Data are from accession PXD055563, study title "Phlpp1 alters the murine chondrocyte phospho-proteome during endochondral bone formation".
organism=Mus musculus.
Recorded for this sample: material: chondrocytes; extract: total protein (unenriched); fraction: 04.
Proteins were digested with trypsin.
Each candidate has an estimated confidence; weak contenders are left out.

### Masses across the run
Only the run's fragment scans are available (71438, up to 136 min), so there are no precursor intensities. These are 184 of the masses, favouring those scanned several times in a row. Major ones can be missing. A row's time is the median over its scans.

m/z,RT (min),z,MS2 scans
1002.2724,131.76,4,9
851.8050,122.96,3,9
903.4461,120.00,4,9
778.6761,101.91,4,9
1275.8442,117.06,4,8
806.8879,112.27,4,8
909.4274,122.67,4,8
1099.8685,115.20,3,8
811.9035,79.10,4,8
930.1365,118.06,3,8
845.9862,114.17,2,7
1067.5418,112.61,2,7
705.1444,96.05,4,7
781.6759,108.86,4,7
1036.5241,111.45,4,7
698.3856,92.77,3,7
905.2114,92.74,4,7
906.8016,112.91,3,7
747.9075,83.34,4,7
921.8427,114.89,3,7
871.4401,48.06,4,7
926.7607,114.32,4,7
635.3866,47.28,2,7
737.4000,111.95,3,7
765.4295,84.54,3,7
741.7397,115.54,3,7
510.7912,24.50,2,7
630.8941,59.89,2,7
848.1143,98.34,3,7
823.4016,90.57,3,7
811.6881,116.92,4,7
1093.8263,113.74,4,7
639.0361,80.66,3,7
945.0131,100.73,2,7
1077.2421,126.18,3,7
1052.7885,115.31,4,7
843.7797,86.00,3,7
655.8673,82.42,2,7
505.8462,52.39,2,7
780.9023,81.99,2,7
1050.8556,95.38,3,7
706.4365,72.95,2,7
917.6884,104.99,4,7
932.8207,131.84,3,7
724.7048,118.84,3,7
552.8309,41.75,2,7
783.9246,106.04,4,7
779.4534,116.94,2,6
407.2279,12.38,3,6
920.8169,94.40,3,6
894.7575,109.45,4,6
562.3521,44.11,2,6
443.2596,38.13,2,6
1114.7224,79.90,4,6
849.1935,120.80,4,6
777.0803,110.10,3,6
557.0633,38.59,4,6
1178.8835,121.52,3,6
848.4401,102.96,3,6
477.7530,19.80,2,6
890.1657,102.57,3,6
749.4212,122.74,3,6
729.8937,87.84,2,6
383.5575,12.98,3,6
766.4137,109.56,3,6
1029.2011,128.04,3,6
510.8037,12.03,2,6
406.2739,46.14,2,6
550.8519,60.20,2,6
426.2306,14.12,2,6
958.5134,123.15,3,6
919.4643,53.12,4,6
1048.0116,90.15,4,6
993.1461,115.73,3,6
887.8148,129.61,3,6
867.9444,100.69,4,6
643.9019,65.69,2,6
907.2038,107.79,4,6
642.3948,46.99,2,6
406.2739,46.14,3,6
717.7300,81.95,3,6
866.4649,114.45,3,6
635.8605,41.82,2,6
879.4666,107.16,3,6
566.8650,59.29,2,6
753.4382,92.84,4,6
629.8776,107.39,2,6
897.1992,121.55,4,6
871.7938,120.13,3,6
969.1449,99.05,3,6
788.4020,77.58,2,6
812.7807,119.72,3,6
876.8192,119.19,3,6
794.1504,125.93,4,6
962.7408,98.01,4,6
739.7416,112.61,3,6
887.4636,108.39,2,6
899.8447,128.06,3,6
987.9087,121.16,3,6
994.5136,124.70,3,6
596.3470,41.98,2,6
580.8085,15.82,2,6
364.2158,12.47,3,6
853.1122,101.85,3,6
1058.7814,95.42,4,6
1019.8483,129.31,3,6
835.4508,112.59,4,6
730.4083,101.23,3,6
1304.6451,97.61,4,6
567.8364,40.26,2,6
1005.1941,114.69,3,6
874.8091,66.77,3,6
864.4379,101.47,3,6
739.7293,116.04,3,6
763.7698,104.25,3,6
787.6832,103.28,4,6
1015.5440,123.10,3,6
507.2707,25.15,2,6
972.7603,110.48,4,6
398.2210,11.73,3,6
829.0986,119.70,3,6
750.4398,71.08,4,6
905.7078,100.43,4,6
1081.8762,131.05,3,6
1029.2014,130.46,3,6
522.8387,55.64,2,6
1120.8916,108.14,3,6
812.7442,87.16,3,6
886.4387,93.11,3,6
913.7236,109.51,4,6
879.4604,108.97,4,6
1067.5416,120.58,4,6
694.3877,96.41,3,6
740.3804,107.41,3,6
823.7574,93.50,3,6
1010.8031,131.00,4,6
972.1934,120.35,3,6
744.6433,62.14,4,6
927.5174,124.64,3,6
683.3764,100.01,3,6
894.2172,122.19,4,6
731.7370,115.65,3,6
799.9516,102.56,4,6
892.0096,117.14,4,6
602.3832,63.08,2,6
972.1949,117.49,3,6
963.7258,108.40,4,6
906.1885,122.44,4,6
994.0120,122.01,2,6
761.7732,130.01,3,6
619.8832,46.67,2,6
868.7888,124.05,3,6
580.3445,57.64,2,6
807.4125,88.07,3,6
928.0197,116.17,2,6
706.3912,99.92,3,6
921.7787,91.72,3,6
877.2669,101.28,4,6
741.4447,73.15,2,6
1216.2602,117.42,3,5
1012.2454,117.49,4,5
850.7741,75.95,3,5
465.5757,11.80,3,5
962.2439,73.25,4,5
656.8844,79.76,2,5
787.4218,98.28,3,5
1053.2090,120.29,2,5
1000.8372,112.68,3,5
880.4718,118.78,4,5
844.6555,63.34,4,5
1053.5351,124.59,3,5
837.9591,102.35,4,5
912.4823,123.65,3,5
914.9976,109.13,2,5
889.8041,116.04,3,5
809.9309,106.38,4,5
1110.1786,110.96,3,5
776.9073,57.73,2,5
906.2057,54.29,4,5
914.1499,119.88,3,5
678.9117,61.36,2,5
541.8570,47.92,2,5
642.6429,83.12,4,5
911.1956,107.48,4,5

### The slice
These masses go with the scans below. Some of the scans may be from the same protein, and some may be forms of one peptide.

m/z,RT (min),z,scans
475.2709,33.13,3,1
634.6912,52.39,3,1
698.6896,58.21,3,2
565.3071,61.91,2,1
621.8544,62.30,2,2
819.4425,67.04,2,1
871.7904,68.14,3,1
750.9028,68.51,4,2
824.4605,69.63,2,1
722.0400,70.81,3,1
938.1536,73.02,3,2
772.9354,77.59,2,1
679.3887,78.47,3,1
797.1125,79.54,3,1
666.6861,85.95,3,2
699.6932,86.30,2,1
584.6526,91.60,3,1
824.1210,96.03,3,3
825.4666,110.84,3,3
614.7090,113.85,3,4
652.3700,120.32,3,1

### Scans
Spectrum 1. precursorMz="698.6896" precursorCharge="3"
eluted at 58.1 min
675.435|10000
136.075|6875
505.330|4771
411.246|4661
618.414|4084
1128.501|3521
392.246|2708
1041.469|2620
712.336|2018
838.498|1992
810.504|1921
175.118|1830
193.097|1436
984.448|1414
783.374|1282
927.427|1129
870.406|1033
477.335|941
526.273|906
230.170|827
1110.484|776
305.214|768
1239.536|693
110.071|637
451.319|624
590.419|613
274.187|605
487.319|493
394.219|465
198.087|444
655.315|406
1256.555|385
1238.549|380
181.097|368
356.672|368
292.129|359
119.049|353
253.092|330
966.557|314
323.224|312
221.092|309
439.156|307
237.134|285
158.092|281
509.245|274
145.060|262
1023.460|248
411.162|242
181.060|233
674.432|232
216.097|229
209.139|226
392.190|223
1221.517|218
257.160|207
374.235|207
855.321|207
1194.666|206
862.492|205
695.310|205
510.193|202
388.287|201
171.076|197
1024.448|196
Annotated peaks: y1 +R = 175.118, y2 +V = 274.187, y3 +H = 411.246, y4 +D = 526.273, y5 +E = 655.315, y6 +G = 712.336, y6++ = 356.672, y7 +A = 783.374, y7++ = 392.190, y8 +S = 870.406, y9 +G = 927.427, y10 +G = 984.448, y11 +G = 1041.469, y12 +S = 1128.501, y13 +Q = 1256.555, b1 +[TMTpro]-S = 392.246, b2 +L = 505.330, b3 +L = 618.414, b4 +G = 675.435, b5 +Y = 838.498, b6 +Q = 966.557, y1-NH3 = 158.092, y2-NH3 = 257.160, y3-NH3 = 394.219, y4-NH3 = 509.245, y6-NH3 = 695.310, y11-H2O = 1023.460, y11-NH3 = 1024.448, y12-H2O = 1110.484, y13-H2O = 1238.549, y13-NH3 = 1239.536, b2-H2O = 487.319, a2 = 477.335, a3 = 590.419, a5 = 810.504, internal SG = 145.060, internal GY-CO = 193.097, internal QS-H2O = 198.087, internal HV-CO = 209.139, internal QS = 216.097, internal GY = 221.092, internal HV = 237.134, internal DH = 253.092, internal YQ = 292.129, internal GEDH = 439.156, imm(H) = 110.071, imm(Y) = 136.075, tag ion = 305.214
Sequences that fit:
  [TMTpro]-SLLGYQSGGGSAGEDHVR (almost certain)

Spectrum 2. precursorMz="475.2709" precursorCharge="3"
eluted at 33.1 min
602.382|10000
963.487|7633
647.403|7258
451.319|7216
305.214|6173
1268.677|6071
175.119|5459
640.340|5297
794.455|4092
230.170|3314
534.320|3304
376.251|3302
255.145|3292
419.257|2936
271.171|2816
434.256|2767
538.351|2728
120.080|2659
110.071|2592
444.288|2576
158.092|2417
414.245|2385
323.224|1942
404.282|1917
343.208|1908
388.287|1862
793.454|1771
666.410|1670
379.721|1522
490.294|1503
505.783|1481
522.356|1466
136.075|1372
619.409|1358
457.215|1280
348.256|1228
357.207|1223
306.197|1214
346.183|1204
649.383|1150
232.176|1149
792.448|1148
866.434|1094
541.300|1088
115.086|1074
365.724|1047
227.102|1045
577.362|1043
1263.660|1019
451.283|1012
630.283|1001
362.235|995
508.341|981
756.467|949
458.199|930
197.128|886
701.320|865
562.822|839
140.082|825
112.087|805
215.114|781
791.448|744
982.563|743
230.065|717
Annotated peaks: y1 +R = 175.119, y3 +AP = 343.208, y4 +A = 414.245, y6 +PE = 640.340, y8 +PE = 866.434, y9 +P = 963.487, b6++ = 505.783, b7++ +A = 541.300, y1-NH3 = 158.092, y2-NH3 = 255.145, b2-NH3++ = 271.171, imm(R-NH3) = 112.087, tag ion = 305.214
Sequences that fit:
  [TMTpro]-RPPEPEAAPR (almost certain)

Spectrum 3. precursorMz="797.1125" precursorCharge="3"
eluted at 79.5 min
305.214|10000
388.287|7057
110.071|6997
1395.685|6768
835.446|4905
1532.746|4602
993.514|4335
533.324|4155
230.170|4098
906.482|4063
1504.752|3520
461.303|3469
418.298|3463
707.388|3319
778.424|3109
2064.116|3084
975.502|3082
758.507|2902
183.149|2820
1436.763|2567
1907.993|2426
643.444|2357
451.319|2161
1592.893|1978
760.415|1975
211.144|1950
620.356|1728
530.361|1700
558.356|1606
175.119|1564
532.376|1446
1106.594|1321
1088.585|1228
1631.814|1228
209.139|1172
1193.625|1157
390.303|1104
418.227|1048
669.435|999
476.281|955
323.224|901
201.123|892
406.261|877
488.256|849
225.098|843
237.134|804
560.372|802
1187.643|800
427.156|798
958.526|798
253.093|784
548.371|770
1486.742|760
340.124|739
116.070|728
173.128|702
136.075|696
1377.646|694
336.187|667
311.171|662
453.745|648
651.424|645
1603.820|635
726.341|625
Annotated peaks: y1 +P = 116.070, y4 +K[TMTpro]PL = 758.507, b1 +[TMTpro]-L = 418.298, b2 +D = 533.324, b3 +S = 620.356, b4 +S = 707.388, b5 +A = 778.424, b6 +G = 835.446, b7 +A = 906.482, b8 +S = 993.514, b9 +L = 1106.594, b10 +S = 1193.625, b12 +SD = 1395.685, b13 +H = 1532.746, b14 +V = 1631.814, b15 +K[TMTpro] = 2064.116, y2-H2O = 211.144, b5-H2O = 760.415, b8-H2O = 975.502, b9-H2O = 1088.585, a1 = 390.303, a13 = 1504.752, a14 = 1603.820, internal SL-CO = 173.128, internal SL = 201.123, internal HV-CO = 209.139, internal DH-CO = 225.098, internal HV = 237.134, internal DH = 253.093, internal SDH = 340.124, internal SSDH = 427.156, internal K[TMTpro]P = 530.361, internal VK[TMTpro] = 532.376, internal K[TMTpro]PL = 643.444, internal HVK[TMTpro] = 669.435, imm(H) = 110.071, tag ion = 305.214
Sequences that fit:
  [TMTpro]-LDSSAGASLSSDHVK[TMTpro]PLP (almost certain)

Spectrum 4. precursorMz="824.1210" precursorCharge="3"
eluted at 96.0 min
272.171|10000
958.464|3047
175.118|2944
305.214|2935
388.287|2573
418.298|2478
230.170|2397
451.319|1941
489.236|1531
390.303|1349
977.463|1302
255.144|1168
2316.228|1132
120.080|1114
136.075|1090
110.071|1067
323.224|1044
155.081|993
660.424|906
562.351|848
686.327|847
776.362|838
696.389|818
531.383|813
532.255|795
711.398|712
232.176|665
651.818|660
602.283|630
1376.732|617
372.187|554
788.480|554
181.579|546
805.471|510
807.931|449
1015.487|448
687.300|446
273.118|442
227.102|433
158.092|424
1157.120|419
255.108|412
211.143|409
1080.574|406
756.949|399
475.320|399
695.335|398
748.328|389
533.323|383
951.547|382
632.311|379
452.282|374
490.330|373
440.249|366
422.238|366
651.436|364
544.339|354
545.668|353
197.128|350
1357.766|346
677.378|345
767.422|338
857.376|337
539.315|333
Annotated peaks: y1 +R = 175.118, y2 +P = 272.171, y4 +ME = 532.255, y6 +SE = 748.328, y8 +PL = 958.464, b1 +[TMTpro]-I = 418.298, b2 +L = 531.383, b3 +E = 660.424, b4 +Q = 788.480, b5 +Y = 951.547, b7++ +EK[TMTpro] = 756.949, b8++ +P = 805.471, y1-NH3 = 158.092, y2-NH3 = 255.144, a1 = 390.303, internal PL = 211.143, internal EP = 227.102, internal EK[TMTpro]-H2O = 544.339, internal EK[TMTpro] = 562.351, internal PLSEME = 687.300, imm(Y) = 136.075, tag ion = 305.214
Sequences that fit:
  [TMTpro]-ILEQYEK[TMTpro]PLSEMEPR (almost certain)

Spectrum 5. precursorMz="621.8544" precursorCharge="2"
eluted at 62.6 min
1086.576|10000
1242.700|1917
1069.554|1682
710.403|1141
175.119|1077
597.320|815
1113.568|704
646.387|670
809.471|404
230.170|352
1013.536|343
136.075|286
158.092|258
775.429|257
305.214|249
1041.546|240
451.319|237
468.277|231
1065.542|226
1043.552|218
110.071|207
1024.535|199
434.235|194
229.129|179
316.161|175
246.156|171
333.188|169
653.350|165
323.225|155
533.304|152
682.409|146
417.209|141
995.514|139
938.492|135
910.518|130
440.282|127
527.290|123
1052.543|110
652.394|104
Annotated peaks: y1 +R = 175.119, y2 +A = 246.156, y3 +S = 333.188, y4 +T = 434.235, y5 +V = 533.304, y6 +L = 646.387, y7 +E = 775.429, b1 +[TMTpro]-Y = 468.277, b2 +E = 597.320, b3 +L = 710.403, b4 +V = 809.471, b5 +T = 910.518, y1-NH3 = 158.092, y2-NH3 = 229.129, y3-NH3 = 316.161, y4-NH3 = 417.209, a1 = 440.282, a3 = 682.409, precursor = 1242.700, imm(Y) = 136.075, tag ion = 305.214
Sequences that fit:
  [TMTpro]-YELVTSAR (almost certain)

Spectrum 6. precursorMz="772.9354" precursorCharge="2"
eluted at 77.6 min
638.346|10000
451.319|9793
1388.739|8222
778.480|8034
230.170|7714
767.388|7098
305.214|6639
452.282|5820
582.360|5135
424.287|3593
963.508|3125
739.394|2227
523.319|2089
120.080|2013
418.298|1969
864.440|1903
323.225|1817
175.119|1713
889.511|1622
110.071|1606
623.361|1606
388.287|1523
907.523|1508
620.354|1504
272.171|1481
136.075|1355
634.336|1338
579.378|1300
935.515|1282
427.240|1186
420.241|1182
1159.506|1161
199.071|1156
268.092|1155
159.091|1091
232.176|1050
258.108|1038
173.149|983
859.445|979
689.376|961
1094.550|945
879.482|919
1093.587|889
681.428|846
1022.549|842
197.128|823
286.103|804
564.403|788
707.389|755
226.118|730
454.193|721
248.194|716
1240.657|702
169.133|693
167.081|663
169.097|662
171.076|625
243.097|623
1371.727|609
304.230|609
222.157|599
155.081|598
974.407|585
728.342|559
Annotated peaks: y1 +K[TMTpro] = 451.319, y2 +M = 582.360, y3 +V = 681.428, y4 +P = 778.480, y5 +E = 907.523, y6 +D = 1022.549, y7 +A = 1093.587, b1 +[TMTpro]-F = 452.282, b2 +A = 523.319, b3 +D = 638.346, b4 +E = 767.388, b5 +P = 864.440, b6 +V = 963.508, b7 +M = 1094.550, y5-H2O = 889.511, a1 = 424.287, a4 = 739.394, a6 = 935.515, internal PV-CO = 169.133, internal PV = 197.128, imm(F) = 120.080, tag ion = 305.214
Sequences that fit:
  [TMTpro]-FADEPVMK[TMTpro] (almost certain)

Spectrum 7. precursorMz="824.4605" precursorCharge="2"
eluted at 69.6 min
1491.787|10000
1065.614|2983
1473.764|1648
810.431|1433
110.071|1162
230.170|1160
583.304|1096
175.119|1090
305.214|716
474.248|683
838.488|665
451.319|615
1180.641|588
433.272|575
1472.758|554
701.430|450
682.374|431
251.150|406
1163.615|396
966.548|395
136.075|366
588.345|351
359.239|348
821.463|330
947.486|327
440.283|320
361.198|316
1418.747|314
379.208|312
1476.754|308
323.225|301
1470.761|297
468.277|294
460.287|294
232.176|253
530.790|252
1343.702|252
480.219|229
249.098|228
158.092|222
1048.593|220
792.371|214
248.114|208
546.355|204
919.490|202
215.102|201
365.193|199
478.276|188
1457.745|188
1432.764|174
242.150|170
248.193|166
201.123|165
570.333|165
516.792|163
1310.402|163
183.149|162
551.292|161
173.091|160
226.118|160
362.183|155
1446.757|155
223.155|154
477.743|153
Annotated peaks: y1 +R = 175.119, y3 +AL = 359.239, y4 +T = 460.287, y5 +Q = 588.345, y6 +L = 701.430, y7 +H = 838.488, y8 +Q = 966.548, y9 +V = 1065.614, y10 +D = 1180.641, b1 +[TMTpro]-Y = 468.277, b2 +D = 583.304, b3 +V = 682.374, b4 +Q = 810.431, b5 +H = 947.486, b5++ = 474.248, b6++ +L = 530.790, y1-NH3 = 158.092, y5-H2O = 570.333, y7-NH3 = 821.463, y9-NH3 = 1048.593, y10-NH3 = 1163.615, a1 = 440.283, a5 = 919.490, internal TA = 173.091, internal DV = 215.102, internal HL-CO = 223.155, internal LQ = 242.150, internal HL = 251.150, internal VQH = 365.193, internal QHL = 379.208, internal VQHL = 478.276, internal DVQH = 480.219, imm(H) = 110.071, imm(Y) = 136.075, tag ion = 305.214
Sequences that fit:
  [TMTpro]-YDVQHLQTALR (almost certain)

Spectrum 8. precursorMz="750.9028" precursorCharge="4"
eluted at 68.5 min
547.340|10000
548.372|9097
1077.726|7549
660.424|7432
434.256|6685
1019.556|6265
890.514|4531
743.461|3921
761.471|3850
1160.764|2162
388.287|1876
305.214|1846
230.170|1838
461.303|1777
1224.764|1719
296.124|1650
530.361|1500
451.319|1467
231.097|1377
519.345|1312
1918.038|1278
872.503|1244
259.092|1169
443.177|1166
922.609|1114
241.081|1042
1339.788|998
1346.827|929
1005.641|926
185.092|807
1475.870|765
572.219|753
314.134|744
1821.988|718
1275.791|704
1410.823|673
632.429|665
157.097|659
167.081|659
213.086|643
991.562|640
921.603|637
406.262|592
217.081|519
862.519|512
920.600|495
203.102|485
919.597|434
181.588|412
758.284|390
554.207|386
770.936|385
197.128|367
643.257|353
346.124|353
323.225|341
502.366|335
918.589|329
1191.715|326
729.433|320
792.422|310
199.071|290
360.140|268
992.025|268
Annotated peaks: y1 +K[TMTpro] = 451.319, y2 +P = 548.372, y4 +PK[TMTpro] = 1077.726, y5 +M[Oxidation] = 1224.764, y6 +D = 1339.788, y7 +A = 1410.823, b1 +[TMTpro]-E = 434.256, b2 +I = 547.340, b3 +I = 660.424, b4 +T = 761.471, b5 +E = 890.514, b6 +E = 1019.556, y2-H2O = 530.361, y5-CH4SO = 1160.764, y6-CH4SO = 1275.791, y7-CH4SO = 1346.827, y8-CH4SO = 1475.870, y12-CH4SO = 1918.038, b4-H2O = 743.461, b5-H2O = 872.503, a1 = 406.262, a2 = 519.345, a3 = 632.429, a5 = 862.519, a6 = 991.562, internal PS-CO = 157.097, internal PS-H2O = 167.081, internal PS = 185.092, internal SE-H2O = 199.071, internal TE-CO = 203.102, internal TE-H2O = 213.086, internal SE = 217.081, internal TE = 231.097, internal EE-H2O = 241.081, internal EE = 259.092, internal EPS-H2O = 296.124, internal EPS = 314.134, internal SEE = 346.124, internal TEE = 360.140, internal EEPS = 443.177, internal PSEEE = 572.219, internal PSEEEA = 643.257, internal DM[Oxidation]PK[TMTpro] = 792.422, tag ion = 305.214
Sequences that fit:
  [TMTpro]-EIITEEPSEEEADM[Oxidation]PK[TMTpro]PK[TMTpro] (almost certain)

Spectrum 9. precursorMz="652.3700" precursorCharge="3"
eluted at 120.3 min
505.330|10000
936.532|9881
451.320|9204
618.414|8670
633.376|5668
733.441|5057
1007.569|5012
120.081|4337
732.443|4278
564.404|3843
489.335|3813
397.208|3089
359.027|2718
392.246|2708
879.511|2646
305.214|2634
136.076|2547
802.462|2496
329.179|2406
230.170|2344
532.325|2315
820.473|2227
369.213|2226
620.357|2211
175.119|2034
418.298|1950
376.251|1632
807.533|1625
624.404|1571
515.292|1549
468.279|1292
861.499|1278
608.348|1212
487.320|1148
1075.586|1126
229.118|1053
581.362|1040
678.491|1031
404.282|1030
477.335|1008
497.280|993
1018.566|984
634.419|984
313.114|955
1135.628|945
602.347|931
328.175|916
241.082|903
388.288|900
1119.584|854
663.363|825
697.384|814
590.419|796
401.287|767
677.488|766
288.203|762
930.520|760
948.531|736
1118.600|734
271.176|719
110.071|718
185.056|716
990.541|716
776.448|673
Annotated peaks: y1 +R = 175.119, y2 +L = 288.203, y3 +I = 401.287, y4 +M = 532.325, y5 +T = 633.376, y6 +V = 732.443, y7 +F = 879.511, y8 +G = 936.532, y9 +A = 1007.569, y10 +Q = 1135.628, b1 +[TMTpro]-S = 392.246, b2 +L = 505.330, b3 +I = 618.414, b4 +N[Deamidated] = 733.441, b5 +S = 820.473, b6 +Q = 948.531, y2-NH3 = 271.176, y7-H2O = 861.499, y9-NH3 = 990.541, y10-NH3 = 1118.600, b2-H2O = 487.320, b5-H2O = 802.462, b6-H2O = 930.520, a2 = 477.335, a3 = 590.419, internal IN[Deamidated] = 229.118, imm(F) = 120.081, tag ion = 305.214
Sequences that fit:
  [TMTpro]-SLIN[Deamidated]SQAGFVTMILR (almost certain)

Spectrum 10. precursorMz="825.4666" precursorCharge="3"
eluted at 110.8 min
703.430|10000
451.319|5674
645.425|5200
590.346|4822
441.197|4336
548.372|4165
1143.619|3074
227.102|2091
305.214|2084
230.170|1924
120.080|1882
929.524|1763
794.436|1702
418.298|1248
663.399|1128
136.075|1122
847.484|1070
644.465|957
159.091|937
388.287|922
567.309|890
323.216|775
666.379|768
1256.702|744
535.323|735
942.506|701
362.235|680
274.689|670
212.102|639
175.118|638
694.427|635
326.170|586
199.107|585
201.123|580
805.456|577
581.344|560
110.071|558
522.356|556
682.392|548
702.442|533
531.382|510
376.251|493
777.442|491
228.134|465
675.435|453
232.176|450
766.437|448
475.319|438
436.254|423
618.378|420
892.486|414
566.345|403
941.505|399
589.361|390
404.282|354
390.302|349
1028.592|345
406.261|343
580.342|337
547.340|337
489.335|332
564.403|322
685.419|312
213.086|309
Annotated peaks: y1 +K[TMTpro] = 451.319, y2 +P = 548.372, y2++ = 274.689, y3 +P = 645.425, y3++ = 323.216, y4 +C[Carbamidomethyl] = 805.456, y5 +S = 892.486, y9++ = 666.379, b1 +[TMTpro]-G = 362.235, b2 +L = 475.319, b3 +D = 590.346, b4 +I = 703.430, b6 +PE = 929.524, b7 +V = 1028.592, b8 +D = 1143.619, b9 +L = 1256.702, b4-H2O = 685.419, a4 = 675.435, internal PE-CO = 199.107, internal PE = 227.102, internal VQ = 228.134, internal DIP = 326.170, internal PEVD = 441.197, tag ion = 305.214
Sequences that fit:
  [TMTpro]-GLDIPEVDLVVQSC[Carbamidomethyl]PPK[TMTpro] (almost certain)

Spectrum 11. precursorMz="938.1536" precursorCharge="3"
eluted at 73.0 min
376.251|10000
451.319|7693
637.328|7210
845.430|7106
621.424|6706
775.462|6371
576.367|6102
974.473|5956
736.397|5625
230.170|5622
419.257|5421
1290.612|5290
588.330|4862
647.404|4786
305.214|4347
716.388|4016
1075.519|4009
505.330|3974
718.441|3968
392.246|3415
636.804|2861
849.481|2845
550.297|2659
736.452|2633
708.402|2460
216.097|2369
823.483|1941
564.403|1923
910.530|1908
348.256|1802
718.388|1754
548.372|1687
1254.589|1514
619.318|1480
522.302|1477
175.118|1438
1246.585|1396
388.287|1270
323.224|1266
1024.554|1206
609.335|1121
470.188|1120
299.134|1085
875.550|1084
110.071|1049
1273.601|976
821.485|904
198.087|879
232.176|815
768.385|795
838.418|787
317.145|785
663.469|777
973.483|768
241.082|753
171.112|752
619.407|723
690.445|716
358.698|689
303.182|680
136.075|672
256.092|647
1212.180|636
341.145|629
Annotated peaks: y1 +K[TMTpro] = 451.319, y2 +L = 564.403, y3 +G = 621.424, y4 +N[Deamidated] = 736.452, y5 +S = 823.483, y7 +SN = 1024.554, b1 +[TMTpro]-A = 376.251, b3 +PD = 588.330, b4 +Q = 716.388, b5 +E = 845.430, b6 +E = 974.473, b7 +T = 1075.519, b9 +NT = 1290.612, y4-H2O = 718.441, a1 = 348.256, internal TNT-H2O = 299.134, internal TNT = 317.145, internal PDQ = 341.145, internal PDQE = 470.188, tag ion = 305.214
Sequences that fit:
  [TMTpro]-APDQEETNTLVANTSNSN[Deamidated]GLK[TMTpro] (almost certain)

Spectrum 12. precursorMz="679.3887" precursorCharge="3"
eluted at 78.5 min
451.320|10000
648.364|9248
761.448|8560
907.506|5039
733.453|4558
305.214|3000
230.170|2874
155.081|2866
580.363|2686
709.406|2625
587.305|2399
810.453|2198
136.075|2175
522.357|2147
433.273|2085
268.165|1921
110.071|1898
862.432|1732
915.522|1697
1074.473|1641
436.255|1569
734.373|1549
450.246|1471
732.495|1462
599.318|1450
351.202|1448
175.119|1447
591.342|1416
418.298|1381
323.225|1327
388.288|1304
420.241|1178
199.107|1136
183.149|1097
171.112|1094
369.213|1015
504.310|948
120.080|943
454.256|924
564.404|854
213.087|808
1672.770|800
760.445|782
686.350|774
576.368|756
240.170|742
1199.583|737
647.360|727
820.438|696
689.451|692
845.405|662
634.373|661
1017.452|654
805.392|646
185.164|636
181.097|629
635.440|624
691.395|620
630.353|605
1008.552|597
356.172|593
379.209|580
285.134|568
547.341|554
Annotated peaks: y1 +K[TMTpro] = 451.320, y2 +E = 580.363, y3 +E = 709.406, y4 +T = 810.453, y5 +P = 907.506, y5++ = 454.256, y6 +T = 1008.552, b1 +[TMTpro]-Q = 433.273, b2 +A = 504.310, b3 +S = 591.342, b4 +G = 648.364, b5 +I = 761.448, b7 +PG = 915.522, y3-H2O = 691.395, b4-H2O = 630.353, a5 = 733.453, internal PG = 155.081, internal GI = 171.112, internal TP-H2O = 181.097, internal TP = 199.107, internal GIP = 268.165, internal PGLT = 369.213, tag ion = 305.214
Sequences that fit:
  [TMTpro]-QASGIPGLTPTEEK[TMTpro] (almost certain)
Likely also present: [TMTpro]-MYSTDDGVQFHAFGR (3+), giving y1 = 175.119, y3 = 379.209, y4 = 450.246, y5 = 587.305, b2 = 599.318, b3 = 686.350, y6 = 734.373, y7 = 862.432, b6 = 1017.452, b7 = 1074.473

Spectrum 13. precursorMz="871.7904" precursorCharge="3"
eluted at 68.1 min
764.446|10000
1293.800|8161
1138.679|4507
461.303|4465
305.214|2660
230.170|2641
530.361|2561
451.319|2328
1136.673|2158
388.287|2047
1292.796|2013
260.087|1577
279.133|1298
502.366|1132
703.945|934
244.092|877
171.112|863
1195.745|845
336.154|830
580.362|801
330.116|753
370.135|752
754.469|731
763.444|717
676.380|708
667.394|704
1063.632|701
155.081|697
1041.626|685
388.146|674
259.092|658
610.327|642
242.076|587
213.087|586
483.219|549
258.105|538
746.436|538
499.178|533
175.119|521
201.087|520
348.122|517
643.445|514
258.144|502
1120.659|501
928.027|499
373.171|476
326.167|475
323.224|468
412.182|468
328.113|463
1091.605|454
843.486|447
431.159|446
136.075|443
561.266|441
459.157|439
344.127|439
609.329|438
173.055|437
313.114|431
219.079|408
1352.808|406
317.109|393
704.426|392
Annotated peaks: y1 +K[TMTpro] = 451.319, y2 +E = 580.362, y3 +S = 667.394, y4 +P = 764.446, y6 +PK[TMTpro] = 1293.800, y7++ +L = 703.945, y8++ +T = 754.469, y11++ +SME = 928.027, b2 +LG = 171.112, b3 +S = 258.144, b4 +D = 373.171, y4-H2O = 746.436, b5-H2O = 412.182, b6-H2O = 483.219, internal GSD-H2O = 242.076, internal DGA = 244.092, internal GSD = 260.087, internal GSDG = 317.109, internal ESM = 348.122, internal LPK[TMTpro] = 643.445, internal PK[TMTpro]PSE = 843.486, tag ion = 305.214
Sequences that fit:
  LGSDGAEESMETLPK[TMTpro]PSEK[TMTpro] (almost certain)

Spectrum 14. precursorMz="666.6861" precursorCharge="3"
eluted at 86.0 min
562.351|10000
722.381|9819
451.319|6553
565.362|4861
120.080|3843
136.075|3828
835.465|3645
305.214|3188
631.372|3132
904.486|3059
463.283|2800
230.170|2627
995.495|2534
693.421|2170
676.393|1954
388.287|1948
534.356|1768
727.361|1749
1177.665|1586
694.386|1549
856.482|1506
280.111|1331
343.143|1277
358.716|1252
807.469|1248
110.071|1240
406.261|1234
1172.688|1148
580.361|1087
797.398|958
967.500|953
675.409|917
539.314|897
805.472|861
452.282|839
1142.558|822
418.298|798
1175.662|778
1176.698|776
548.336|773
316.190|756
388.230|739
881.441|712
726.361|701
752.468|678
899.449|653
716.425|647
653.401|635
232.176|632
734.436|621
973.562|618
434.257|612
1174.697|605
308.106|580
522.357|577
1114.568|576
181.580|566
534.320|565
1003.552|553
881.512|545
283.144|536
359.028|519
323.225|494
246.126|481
Annotated peaks: y1 +K[TMTpro] = 451.319, y2 +N = 565.362, y3 +Q = 693.421, y4 +Y = 856.482, y5 +F = 1003.552, b1 +[TMTpro]-T = 406.261, b2 +G = 463.283, b3 +V = 562.351, b4 +C[Carbamidomethyl] = 722.381, b5 +I = 835.465, b6 +C[Carbamidomethyl] = 995.495, b7 +F = 1142.558, y2-NH3 = 548.336, y3-H2O = 675.409, y3-NH3 = 676.393, a3 = 534.356, a4 = 694.386, a5 = 807.469, a6 = 967.500, a7 = 1114.568, internal C[Carbamidomethyl]F-CO = 280.111, internal C[Carbamidomethyl]F = 308.106, imm(F) = 120.080, imm(Y) = 136.075, tag ion = 305.214
Sequences that fit:
  [TMTpro]-TGVC[Carbamidomethyl]IC[Carbamidomethyl]FYQNK[TMTpro] (almost certain)

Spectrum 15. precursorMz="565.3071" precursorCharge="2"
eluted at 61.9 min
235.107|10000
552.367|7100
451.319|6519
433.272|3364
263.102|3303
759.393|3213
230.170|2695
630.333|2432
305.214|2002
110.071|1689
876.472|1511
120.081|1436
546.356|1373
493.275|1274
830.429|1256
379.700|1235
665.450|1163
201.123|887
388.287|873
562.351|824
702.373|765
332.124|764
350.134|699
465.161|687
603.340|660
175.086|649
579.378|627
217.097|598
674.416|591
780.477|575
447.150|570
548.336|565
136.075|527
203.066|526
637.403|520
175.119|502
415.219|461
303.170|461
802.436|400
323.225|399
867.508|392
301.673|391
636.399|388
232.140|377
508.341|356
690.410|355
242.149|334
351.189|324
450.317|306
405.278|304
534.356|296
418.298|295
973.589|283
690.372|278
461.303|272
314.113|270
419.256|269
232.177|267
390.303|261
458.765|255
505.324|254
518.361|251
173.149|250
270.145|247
Annotated peaks: y1 +K[TMTpro] = 451.319, y2 +T = 552.367, y3 +I = 665.450, y4 +D = 780.477, y5 +S = 867.508, b2 +DF = 263.102, b3 +S = 350.134, b4 +D = 465.161, y2-H2O = 534.356, b3-H2O = 332.124, b4-H2O = 447.150, a2 = 235.107, internal SD = 203.066, imm(F) = 120.081, tag ion = 305.214
Sequences that fit:
  DFSDITK[TMTpro] (almost certain)

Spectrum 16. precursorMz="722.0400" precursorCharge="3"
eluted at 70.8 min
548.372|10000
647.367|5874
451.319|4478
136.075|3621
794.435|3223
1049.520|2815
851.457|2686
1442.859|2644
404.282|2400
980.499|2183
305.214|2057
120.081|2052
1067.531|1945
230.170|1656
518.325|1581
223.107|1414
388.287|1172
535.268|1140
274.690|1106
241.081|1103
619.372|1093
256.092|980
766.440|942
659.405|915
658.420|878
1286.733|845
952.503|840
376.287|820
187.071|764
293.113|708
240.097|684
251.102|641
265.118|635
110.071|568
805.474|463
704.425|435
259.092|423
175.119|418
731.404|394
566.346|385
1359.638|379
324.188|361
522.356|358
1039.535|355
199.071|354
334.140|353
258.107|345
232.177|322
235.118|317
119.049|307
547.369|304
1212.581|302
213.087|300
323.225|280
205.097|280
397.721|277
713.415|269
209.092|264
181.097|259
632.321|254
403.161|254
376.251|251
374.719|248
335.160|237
Annotated peaks: y1 +K[TMTpro] = 451.319, y2 +P = 548.372, y2++ = 274.690, y4 +EQ = 805.474, b1 +[TMTpro]-V = 404.282, b2 +N = 518.325, b3 +E = 647.367, b4 +F = 794.435, b5 +G = 851.457, b6 +E = 980.499, b7 +S = 1067.531, b9 +YE = 1359.638, y3-H2O = 658.420, y3-NH3 = 659.405, b7-H2O = 1049.520, b8-H2O = 1212.581, a1 = 376.287, a3 = 619.372, a4 = 766.440, a6 = 952.503, a7 = 1039.535, internal GE = 187.071, internal FG = 205.097, internal SY-CO = 223.107, internal EQ-H2O = 240.097, internal EE-H2O = 241.081, internal SY = 251.102, internal EQ = 258.107, internal EE = 259.092, internal YE-CO = 265.118, internal YE = 293.113, internal EFG = 334.140, imm(F) = 120.081, imm(Y) = 136.075, tag ion = 305.214
Sequences that fit:
  [TMTpro]-VNEFGESYEEQPK[TMTpro] (almost certain)

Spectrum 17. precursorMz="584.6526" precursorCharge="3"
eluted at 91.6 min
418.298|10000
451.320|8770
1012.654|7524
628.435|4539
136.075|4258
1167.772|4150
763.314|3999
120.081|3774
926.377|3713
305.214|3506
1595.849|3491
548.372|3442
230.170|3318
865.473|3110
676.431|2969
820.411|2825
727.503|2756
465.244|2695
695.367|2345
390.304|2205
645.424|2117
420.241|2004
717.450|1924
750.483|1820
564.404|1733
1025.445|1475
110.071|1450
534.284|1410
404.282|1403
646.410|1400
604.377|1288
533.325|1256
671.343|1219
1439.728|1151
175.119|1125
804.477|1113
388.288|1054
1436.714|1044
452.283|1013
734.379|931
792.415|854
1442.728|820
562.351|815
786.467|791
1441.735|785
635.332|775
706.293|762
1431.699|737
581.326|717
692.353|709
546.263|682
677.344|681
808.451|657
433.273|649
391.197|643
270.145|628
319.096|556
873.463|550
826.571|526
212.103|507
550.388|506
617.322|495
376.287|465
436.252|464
Annotated peaks: y1 +R = 175.119, y4 +QNE = 546.263, y5 +C[Carbamidomethyl] = 706.293, y6 +G = 763.314, y7 +Y = 926.377, y8 +V = 1025.445, b1 +[TMTpro]-I = 418.298, b3 +PL = 628.435, b4 +V = 727.503, b5 +V = 826.571, a1 = 390.304, imm(Y) = 136.075, tag ion = 305.214
Sequences that fit:
  [TMTpro]-IPLVVYGC[Carbamidomethyl]QNER (almost certain)
Likely also present: [TMTpro]-DLLASVTAPQK[TMTpro] (3+), giving y1 = 451.320, b2 = 533.325, b3 = 646.410, y3 = 676.431, b4 = 717.450, b5 = 804.477

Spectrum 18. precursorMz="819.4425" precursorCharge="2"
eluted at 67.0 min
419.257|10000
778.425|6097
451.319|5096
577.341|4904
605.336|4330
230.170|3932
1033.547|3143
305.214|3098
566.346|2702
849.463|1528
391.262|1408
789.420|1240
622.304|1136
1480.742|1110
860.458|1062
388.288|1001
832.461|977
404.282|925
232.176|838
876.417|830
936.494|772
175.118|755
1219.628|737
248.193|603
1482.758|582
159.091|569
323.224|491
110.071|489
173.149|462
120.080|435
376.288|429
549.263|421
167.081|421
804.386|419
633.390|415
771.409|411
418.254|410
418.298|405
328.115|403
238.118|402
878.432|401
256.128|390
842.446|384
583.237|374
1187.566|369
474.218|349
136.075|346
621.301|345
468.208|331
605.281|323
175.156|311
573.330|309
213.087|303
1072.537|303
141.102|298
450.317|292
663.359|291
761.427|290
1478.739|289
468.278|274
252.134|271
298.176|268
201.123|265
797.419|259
Annotated peaks: y1 +K[TMTpro] = 451.319, y2 +D = 566.346, y4 +PD = 778.425, y5 +A = 849.463, y6 +S = 936.494, y7 +P = 1033.547, y8 +W = 1219.628, b1 +[TMTpro]-N = 419.257, b2 +W = 605.336, b4 +PS = 789.420, b5 +A = 860.458, b7 +PD = 1072.537, b8 +D = 1187.566, y3-H2O = 663.359, b4-H2O = 771.409, b5-H2O = 842.446, a1 = 391.262, a2 = 577.341, a4 = 761.427, a5 = 832.461, internal PD = 213.087, internal PSA-H2O = 238.118, internal PSA = 256.128, internal PDD = 328.115, internal PSAPD = 468.208, internal PSAPDD = 583.237, imm(W) = 159.091, tag ion = 305.214
Sequences that fit:
  [TMTpro]-NWPSAPDDK[TMTpro] (almost certain)

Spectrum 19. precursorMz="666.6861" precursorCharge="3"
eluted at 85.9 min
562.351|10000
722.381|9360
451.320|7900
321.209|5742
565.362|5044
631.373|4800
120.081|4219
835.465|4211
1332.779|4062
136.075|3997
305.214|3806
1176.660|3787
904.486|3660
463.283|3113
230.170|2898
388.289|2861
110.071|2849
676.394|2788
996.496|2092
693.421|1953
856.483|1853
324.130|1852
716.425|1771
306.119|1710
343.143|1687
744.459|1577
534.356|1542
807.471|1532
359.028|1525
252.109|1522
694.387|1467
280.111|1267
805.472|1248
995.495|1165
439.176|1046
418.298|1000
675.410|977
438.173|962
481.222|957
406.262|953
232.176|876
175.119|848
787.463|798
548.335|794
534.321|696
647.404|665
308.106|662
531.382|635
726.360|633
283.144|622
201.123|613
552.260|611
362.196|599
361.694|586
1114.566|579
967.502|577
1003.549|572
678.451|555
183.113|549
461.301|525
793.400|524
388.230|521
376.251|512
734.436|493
Same precursor as scan 14 and at about the same time. Recurring here: scan 14's b4, b5, b6, y1, y2, y3, y4 and y5.
Annotated peaks: y1 +K[TMTpro] = 451.320, y2 +N = 565.362, y3 +Q = 693.421, y4 +Y = 856.483, y5 +F = 1003.549, b1 +[TMTpro]-T = 406.262, b2 +G = 463.283, b3 +V = 562.351, b4 +C[Carbamidomethyl] = 722.381, b5 +I = 835.465, b6 +C[Carbamidomethyl] = 995.495, y2-NH3 = 548.335, y3-H2O = 675.410, y3-NH3 = 676.394, a3 = 534.356, a4 = 694.387, a5 = 807.471, a6 = 967.502, internal C[Carbamidomethyl]F-CO = 280.111, internal C[Carbamidomethyl]F = 308.106, imm(F) = 120.081, imm(Y) = 136.075, tag ion = 305.214
Sequences that fit:
  [TMTpro]-TGVC[Carbamidomethyl]IC[Carbamidomethyl]FYQNK[TMTpro] (almost certain)

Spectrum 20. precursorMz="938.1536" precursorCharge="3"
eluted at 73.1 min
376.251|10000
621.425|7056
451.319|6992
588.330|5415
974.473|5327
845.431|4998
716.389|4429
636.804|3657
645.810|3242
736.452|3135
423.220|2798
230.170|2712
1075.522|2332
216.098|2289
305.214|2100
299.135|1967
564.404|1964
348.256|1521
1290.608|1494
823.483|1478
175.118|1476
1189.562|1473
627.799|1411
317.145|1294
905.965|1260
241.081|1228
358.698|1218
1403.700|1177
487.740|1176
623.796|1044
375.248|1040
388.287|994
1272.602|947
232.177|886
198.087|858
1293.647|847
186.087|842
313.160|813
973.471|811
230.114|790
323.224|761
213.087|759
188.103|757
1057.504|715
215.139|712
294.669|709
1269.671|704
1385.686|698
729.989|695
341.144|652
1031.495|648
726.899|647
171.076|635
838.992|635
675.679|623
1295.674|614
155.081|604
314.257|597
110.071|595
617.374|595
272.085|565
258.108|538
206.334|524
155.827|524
The same precursor as scan 11 and at about the same time. Shared peaks include that scan's b6, b7, b9, y1, y2, y3, y4 and y5.
Annotated peaks: y1 +K[TMTpro] = 451.319, y2 +L = 564.404, y3 +G = 621.425, y4 +N[Deamidated] = 736.452, y5 +S = 823.483, b1 +[TMTpro]-A = 376.251, b3 +PD = 588.330, b4 +Q = 716.389, b5 +E = 845.431, b6 +E = 974.473, b7 +T = 1075.522, b8 +N = 1189.562, b9 +T = 1290.608, b10 +L = 1403.700, y10-NH3 = 1293.647, b7-H2O = 1057.504, b9-H2O = 1272.602, b10-H2O = 1385.686, a1 = 348.256, internal AN = 186.087, internal TN-CO = 188.103, internal TN-H2O = 198.087, internal PD = 213.087, internal TL = 215.139, internal TN = 216.098, internal QE-CO = 230.114, internal QE = 258.108, internal TNT-H2O = 299.135, internal TNT = 317.145, internal PDQ = 341.144, tag ion = 305.214
Sequences that fit:
  [TMTpro]-APDQEETNTLVANTSNSN[Deamidated]GLK[TMTpro] (highly likely)

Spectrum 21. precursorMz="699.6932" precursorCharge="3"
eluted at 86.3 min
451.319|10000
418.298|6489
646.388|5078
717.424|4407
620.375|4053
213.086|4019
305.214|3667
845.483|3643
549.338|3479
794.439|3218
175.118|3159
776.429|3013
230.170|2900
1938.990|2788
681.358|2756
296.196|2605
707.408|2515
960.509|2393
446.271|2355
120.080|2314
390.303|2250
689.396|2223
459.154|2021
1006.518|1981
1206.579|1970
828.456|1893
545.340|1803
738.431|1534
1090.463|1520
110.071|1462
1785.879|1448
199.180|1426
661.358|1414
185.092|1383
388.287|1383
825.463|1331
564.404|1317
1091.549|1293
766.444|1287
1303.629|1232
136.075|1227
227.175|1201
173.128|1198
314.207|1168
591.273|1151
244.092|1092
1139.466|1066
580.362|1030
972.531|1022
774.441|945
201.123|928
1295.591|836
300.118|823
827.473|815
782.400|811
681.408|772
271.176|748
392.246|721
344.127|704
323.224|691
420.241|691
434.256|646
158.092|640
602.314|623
Annotated peaks: y1 +R = 175.118, y4 +SAL = 446.271, y5 +V = 545.340, y6 +T = 646.388, y7 +A = 717.424, y8 +Q = 845.483, y9 +D = 960.509, y10 +M = 1091.549, y11 +D = 1206.579, y12 +P = 1303.629, b1 +[TMTpro]-I = 418.298, b2 +M = 549.338, b3 +A = 620.375, b4 +S = 707.408, b5 +S = 794.439, b7 +PD = 1006.518, y1-NH3 = 158.092, y2-NH3 = 271.176, y8-H2O = 827.473, y8-NH3 = 828.456, b4-H2O = 689.396, b5-H2O = 776.429, a1 = 390.303, a5 = 766.444, internal TV-CO = 173.128, internal SP = 185.092, internal TV = 201.123, internal PD = 213.086, internal DQ = 244.092, internal SPD = 300.118, internal PDM = 344.127, internal PDMD = 459.154, tag ion = 305.214
Sequences that fit:
  [TMTpro]-IMASSPDMDQATVSALR (almost certain)

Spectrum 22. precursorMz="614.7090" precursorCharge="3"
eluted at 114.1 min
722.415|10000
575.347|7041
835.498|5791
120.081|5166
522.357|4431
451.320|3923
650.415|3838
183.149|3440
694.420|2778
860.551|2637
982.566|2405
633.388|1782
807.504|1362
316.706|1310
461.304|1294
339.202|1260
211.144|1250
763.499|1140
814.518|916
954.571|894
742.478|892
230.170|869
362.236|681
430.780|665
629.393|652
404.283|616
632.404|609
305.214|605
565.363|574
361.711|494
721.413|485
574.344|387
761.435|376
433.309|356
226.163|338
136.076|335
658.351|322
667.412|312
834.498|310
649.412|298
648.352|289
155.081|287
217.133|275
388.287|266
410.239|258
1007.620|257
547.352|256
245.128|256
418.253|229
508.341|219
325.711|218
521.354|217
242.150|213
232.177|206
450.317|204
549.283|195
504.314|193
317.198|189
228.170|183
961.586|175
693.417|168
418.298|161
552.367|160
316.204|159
Annotated peaks: y1 +K[TMTpro] = 451.320, y1++ = 226.163, y2 +A = 522.357, y3 +Q = 650.415, y3++ = 325.711, y4 +I = 763.499, y5 +P = 860.551, y5++ = 430.780, y6 +F = 1007.620, y6++ = 504.314, b1 +[TMTpro]-G = 362.236, b2 +V = 461.304, b3 +N = 575.347, b4 +F = 722.415, b5 +L = 835.498, b6 +F = 982.566, y3-H2O = 632.404, y3-NH3 = 633.388, y3-NH3++ = 317.198, a2 = 433.309, a3 = 547.352, a4 = 694.420, a5 = 807.504, a6 = 954.571, internal PI-CO = 183.149, internal PI = 211.144, internal FP-CO = 217.133, internal IQ = 242.150, internal FP = 245.128, internal PIQ = 339.202, internal PIQA = 410.239, imm(F) = 120.081, tag ion = 305.214
Sequences that fit:
  [TMTpro]-GVNFLFPIQAK[TMTpro] (almost certain)

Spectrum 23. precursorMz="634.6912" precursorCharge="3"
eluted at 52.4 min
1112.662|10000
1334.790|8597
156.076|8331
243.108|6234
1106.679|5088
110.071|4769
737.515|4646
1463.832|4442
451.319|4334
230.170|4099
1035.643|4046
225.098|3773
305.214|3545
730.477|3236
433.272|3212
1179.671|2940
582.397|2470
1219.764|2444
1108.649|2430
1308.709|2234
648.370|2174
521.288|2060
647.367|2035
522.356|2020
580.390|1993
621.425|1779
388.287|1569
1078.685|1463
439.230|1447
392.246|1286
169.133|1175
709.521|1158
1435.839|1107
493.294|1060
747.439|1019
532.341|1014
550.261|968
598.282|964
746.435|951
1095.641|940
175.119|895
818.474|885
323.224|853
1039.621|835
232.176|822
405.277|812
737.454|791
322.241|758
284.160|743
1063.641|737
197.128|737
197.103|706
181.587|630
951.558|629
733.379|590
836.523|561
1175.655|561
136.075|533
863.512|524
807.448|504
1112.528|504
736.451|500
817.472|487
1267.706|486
Annotated peaks: y1 +H = 156.076, y2 +S = 243.108, y4 +PV = 439.230, b1 +[TMTpro]-K[TMTpro] = 737.515, b4 +PSN = 1035.643, b5 +A = 1106.679, b6 +L = 1219.764, b7 +D = 1334.790, b8 +E = 1463.832, y2-H2O = 225.098, y5-H2O = 550.261, a1 = 709.521, a5 = 1078.685, a8 = 1435.839, internal PV-CO = 169.133, internal PV = 197.128, internal PVS = 284.160, internal PSNALD = 598.282, imm(H) = 110.071, tag ion = 305.214
Sequences that fit:
  [TMTpro]-K[TMTpro]PSNALDEPVSH (almost certain)

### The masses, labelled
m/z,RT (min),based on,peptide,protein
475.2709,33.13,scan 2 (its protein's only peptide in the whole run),[TMTpro]-RPPEPEAAPR,Fbln2 (rests on one peptide)
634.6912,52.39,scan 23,[TMTpro]-K[TMTpro]PSNALDEPVSH,Clptm1l
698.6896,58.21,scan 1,[TMTpro]-SLLGYQSGGGSAGEDHVR,Cyp20a1
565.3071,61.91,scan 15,DFSDITK[TMTpro],Ddx21
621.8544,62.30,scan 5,[TMTpro]-YELVTSAR,Cyp20a1
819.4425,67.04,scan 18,[TMTpro]-NWPSAPDDK[TMTpro],Pdlim4
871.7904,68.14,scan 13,LGSDGAEESMETLPK[TMTpro]PSEK[TMTpro],Ddx21
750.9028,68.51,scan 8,[TMTpro]-EIITEEPSEEEADM[Oxidation]PK[TMTpro]PK[TMTpro],Ddx21
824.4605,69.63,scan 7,[TMTpro]-YDVQHLQTALR,Gosr2
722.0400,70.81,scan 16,[TMTpro]-VNEFGESYEEQPK[TMTpro],Clptm1l
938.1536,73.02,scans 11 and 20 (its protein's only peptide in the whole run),[TMTpro]-APDQEETNTLVANTSNSN[Deamidated]GLK[TMTpro],Slc30a1 (rests on one peptide)
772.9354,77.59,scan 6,[TMTpro]-FADEPVMK[TMTpro],Cyp20a1
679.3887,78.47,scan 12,[TMTpro]-QASGIPGLTPTEEK[TMTpro],Cyp20a1
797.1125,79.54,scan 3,[TMTpro]-LDSSAGASLSSDHVK[TMTpro]PLP,Pycr1
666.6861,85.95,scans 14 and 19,[TMTpro]-TGVC[Carbamidomethyl]IC[Carbamidomethyl]FYQNK[TMTpro],Ddx21
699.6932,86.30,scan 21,[TMTpro]-IMASSPDMDQATVSALR,Pycr1
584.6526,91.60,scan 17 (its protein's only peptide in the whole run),[TMTpro]-IPLVVYGC[Carbamidomethyl]QNER,Adat2 (rests on one peptide)
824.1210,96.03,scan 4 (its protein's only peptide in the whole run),[TMTpro]-ILEQYEK[TMTpro]PLSEMEPR,Arhgef10 (rests on one peptide)
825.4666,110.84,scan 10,[TMTpro]-GLDIPEVDLVVQSC[Carbamidomethyl]PPK[TMTpro],Ddx21
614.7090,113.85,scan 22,[TMTpro]-GVNFLFPIQAK[TMTpro],Ddx21
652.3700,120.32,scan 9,[TMTpro]-SLIN[Deamidated]SQAGFVTMILR,Ddx21

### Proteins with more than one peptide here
- Scans 1, 5, 6 and 12: 4 peptides of Cytochrome P450 20A1 (Cyp20a1, Q8BKE6). These scans cover residues 28-41, 106-123, 389-396 and 444-451 of its 462 residues.
- Scans 3 and 21: 2 peptides of Pyrroline-5-carboxylate reductase 1, mitochondrial (Pycr1, Q922W5). These scans cover residues 30-46 and 292-309 of its 309 residues.
- Scans 8, 9, 10, 13, 14, 15, 19 and 22: 7 peptides of Nucleolar RNA helicase 2 (Ddx21, Q9JIK5). These scans cover residues 11-29, 111-128, 277-287, 351-357, 572-588, 606-616 and 700-714 of its 851 residues.
- Scans 16 and 23: 2 peptides of Lipid scramblase CLPTM1L (Clptm1l, Q8BXA5). These scans cover residues 159-170 and 521-533 of its 539 residues.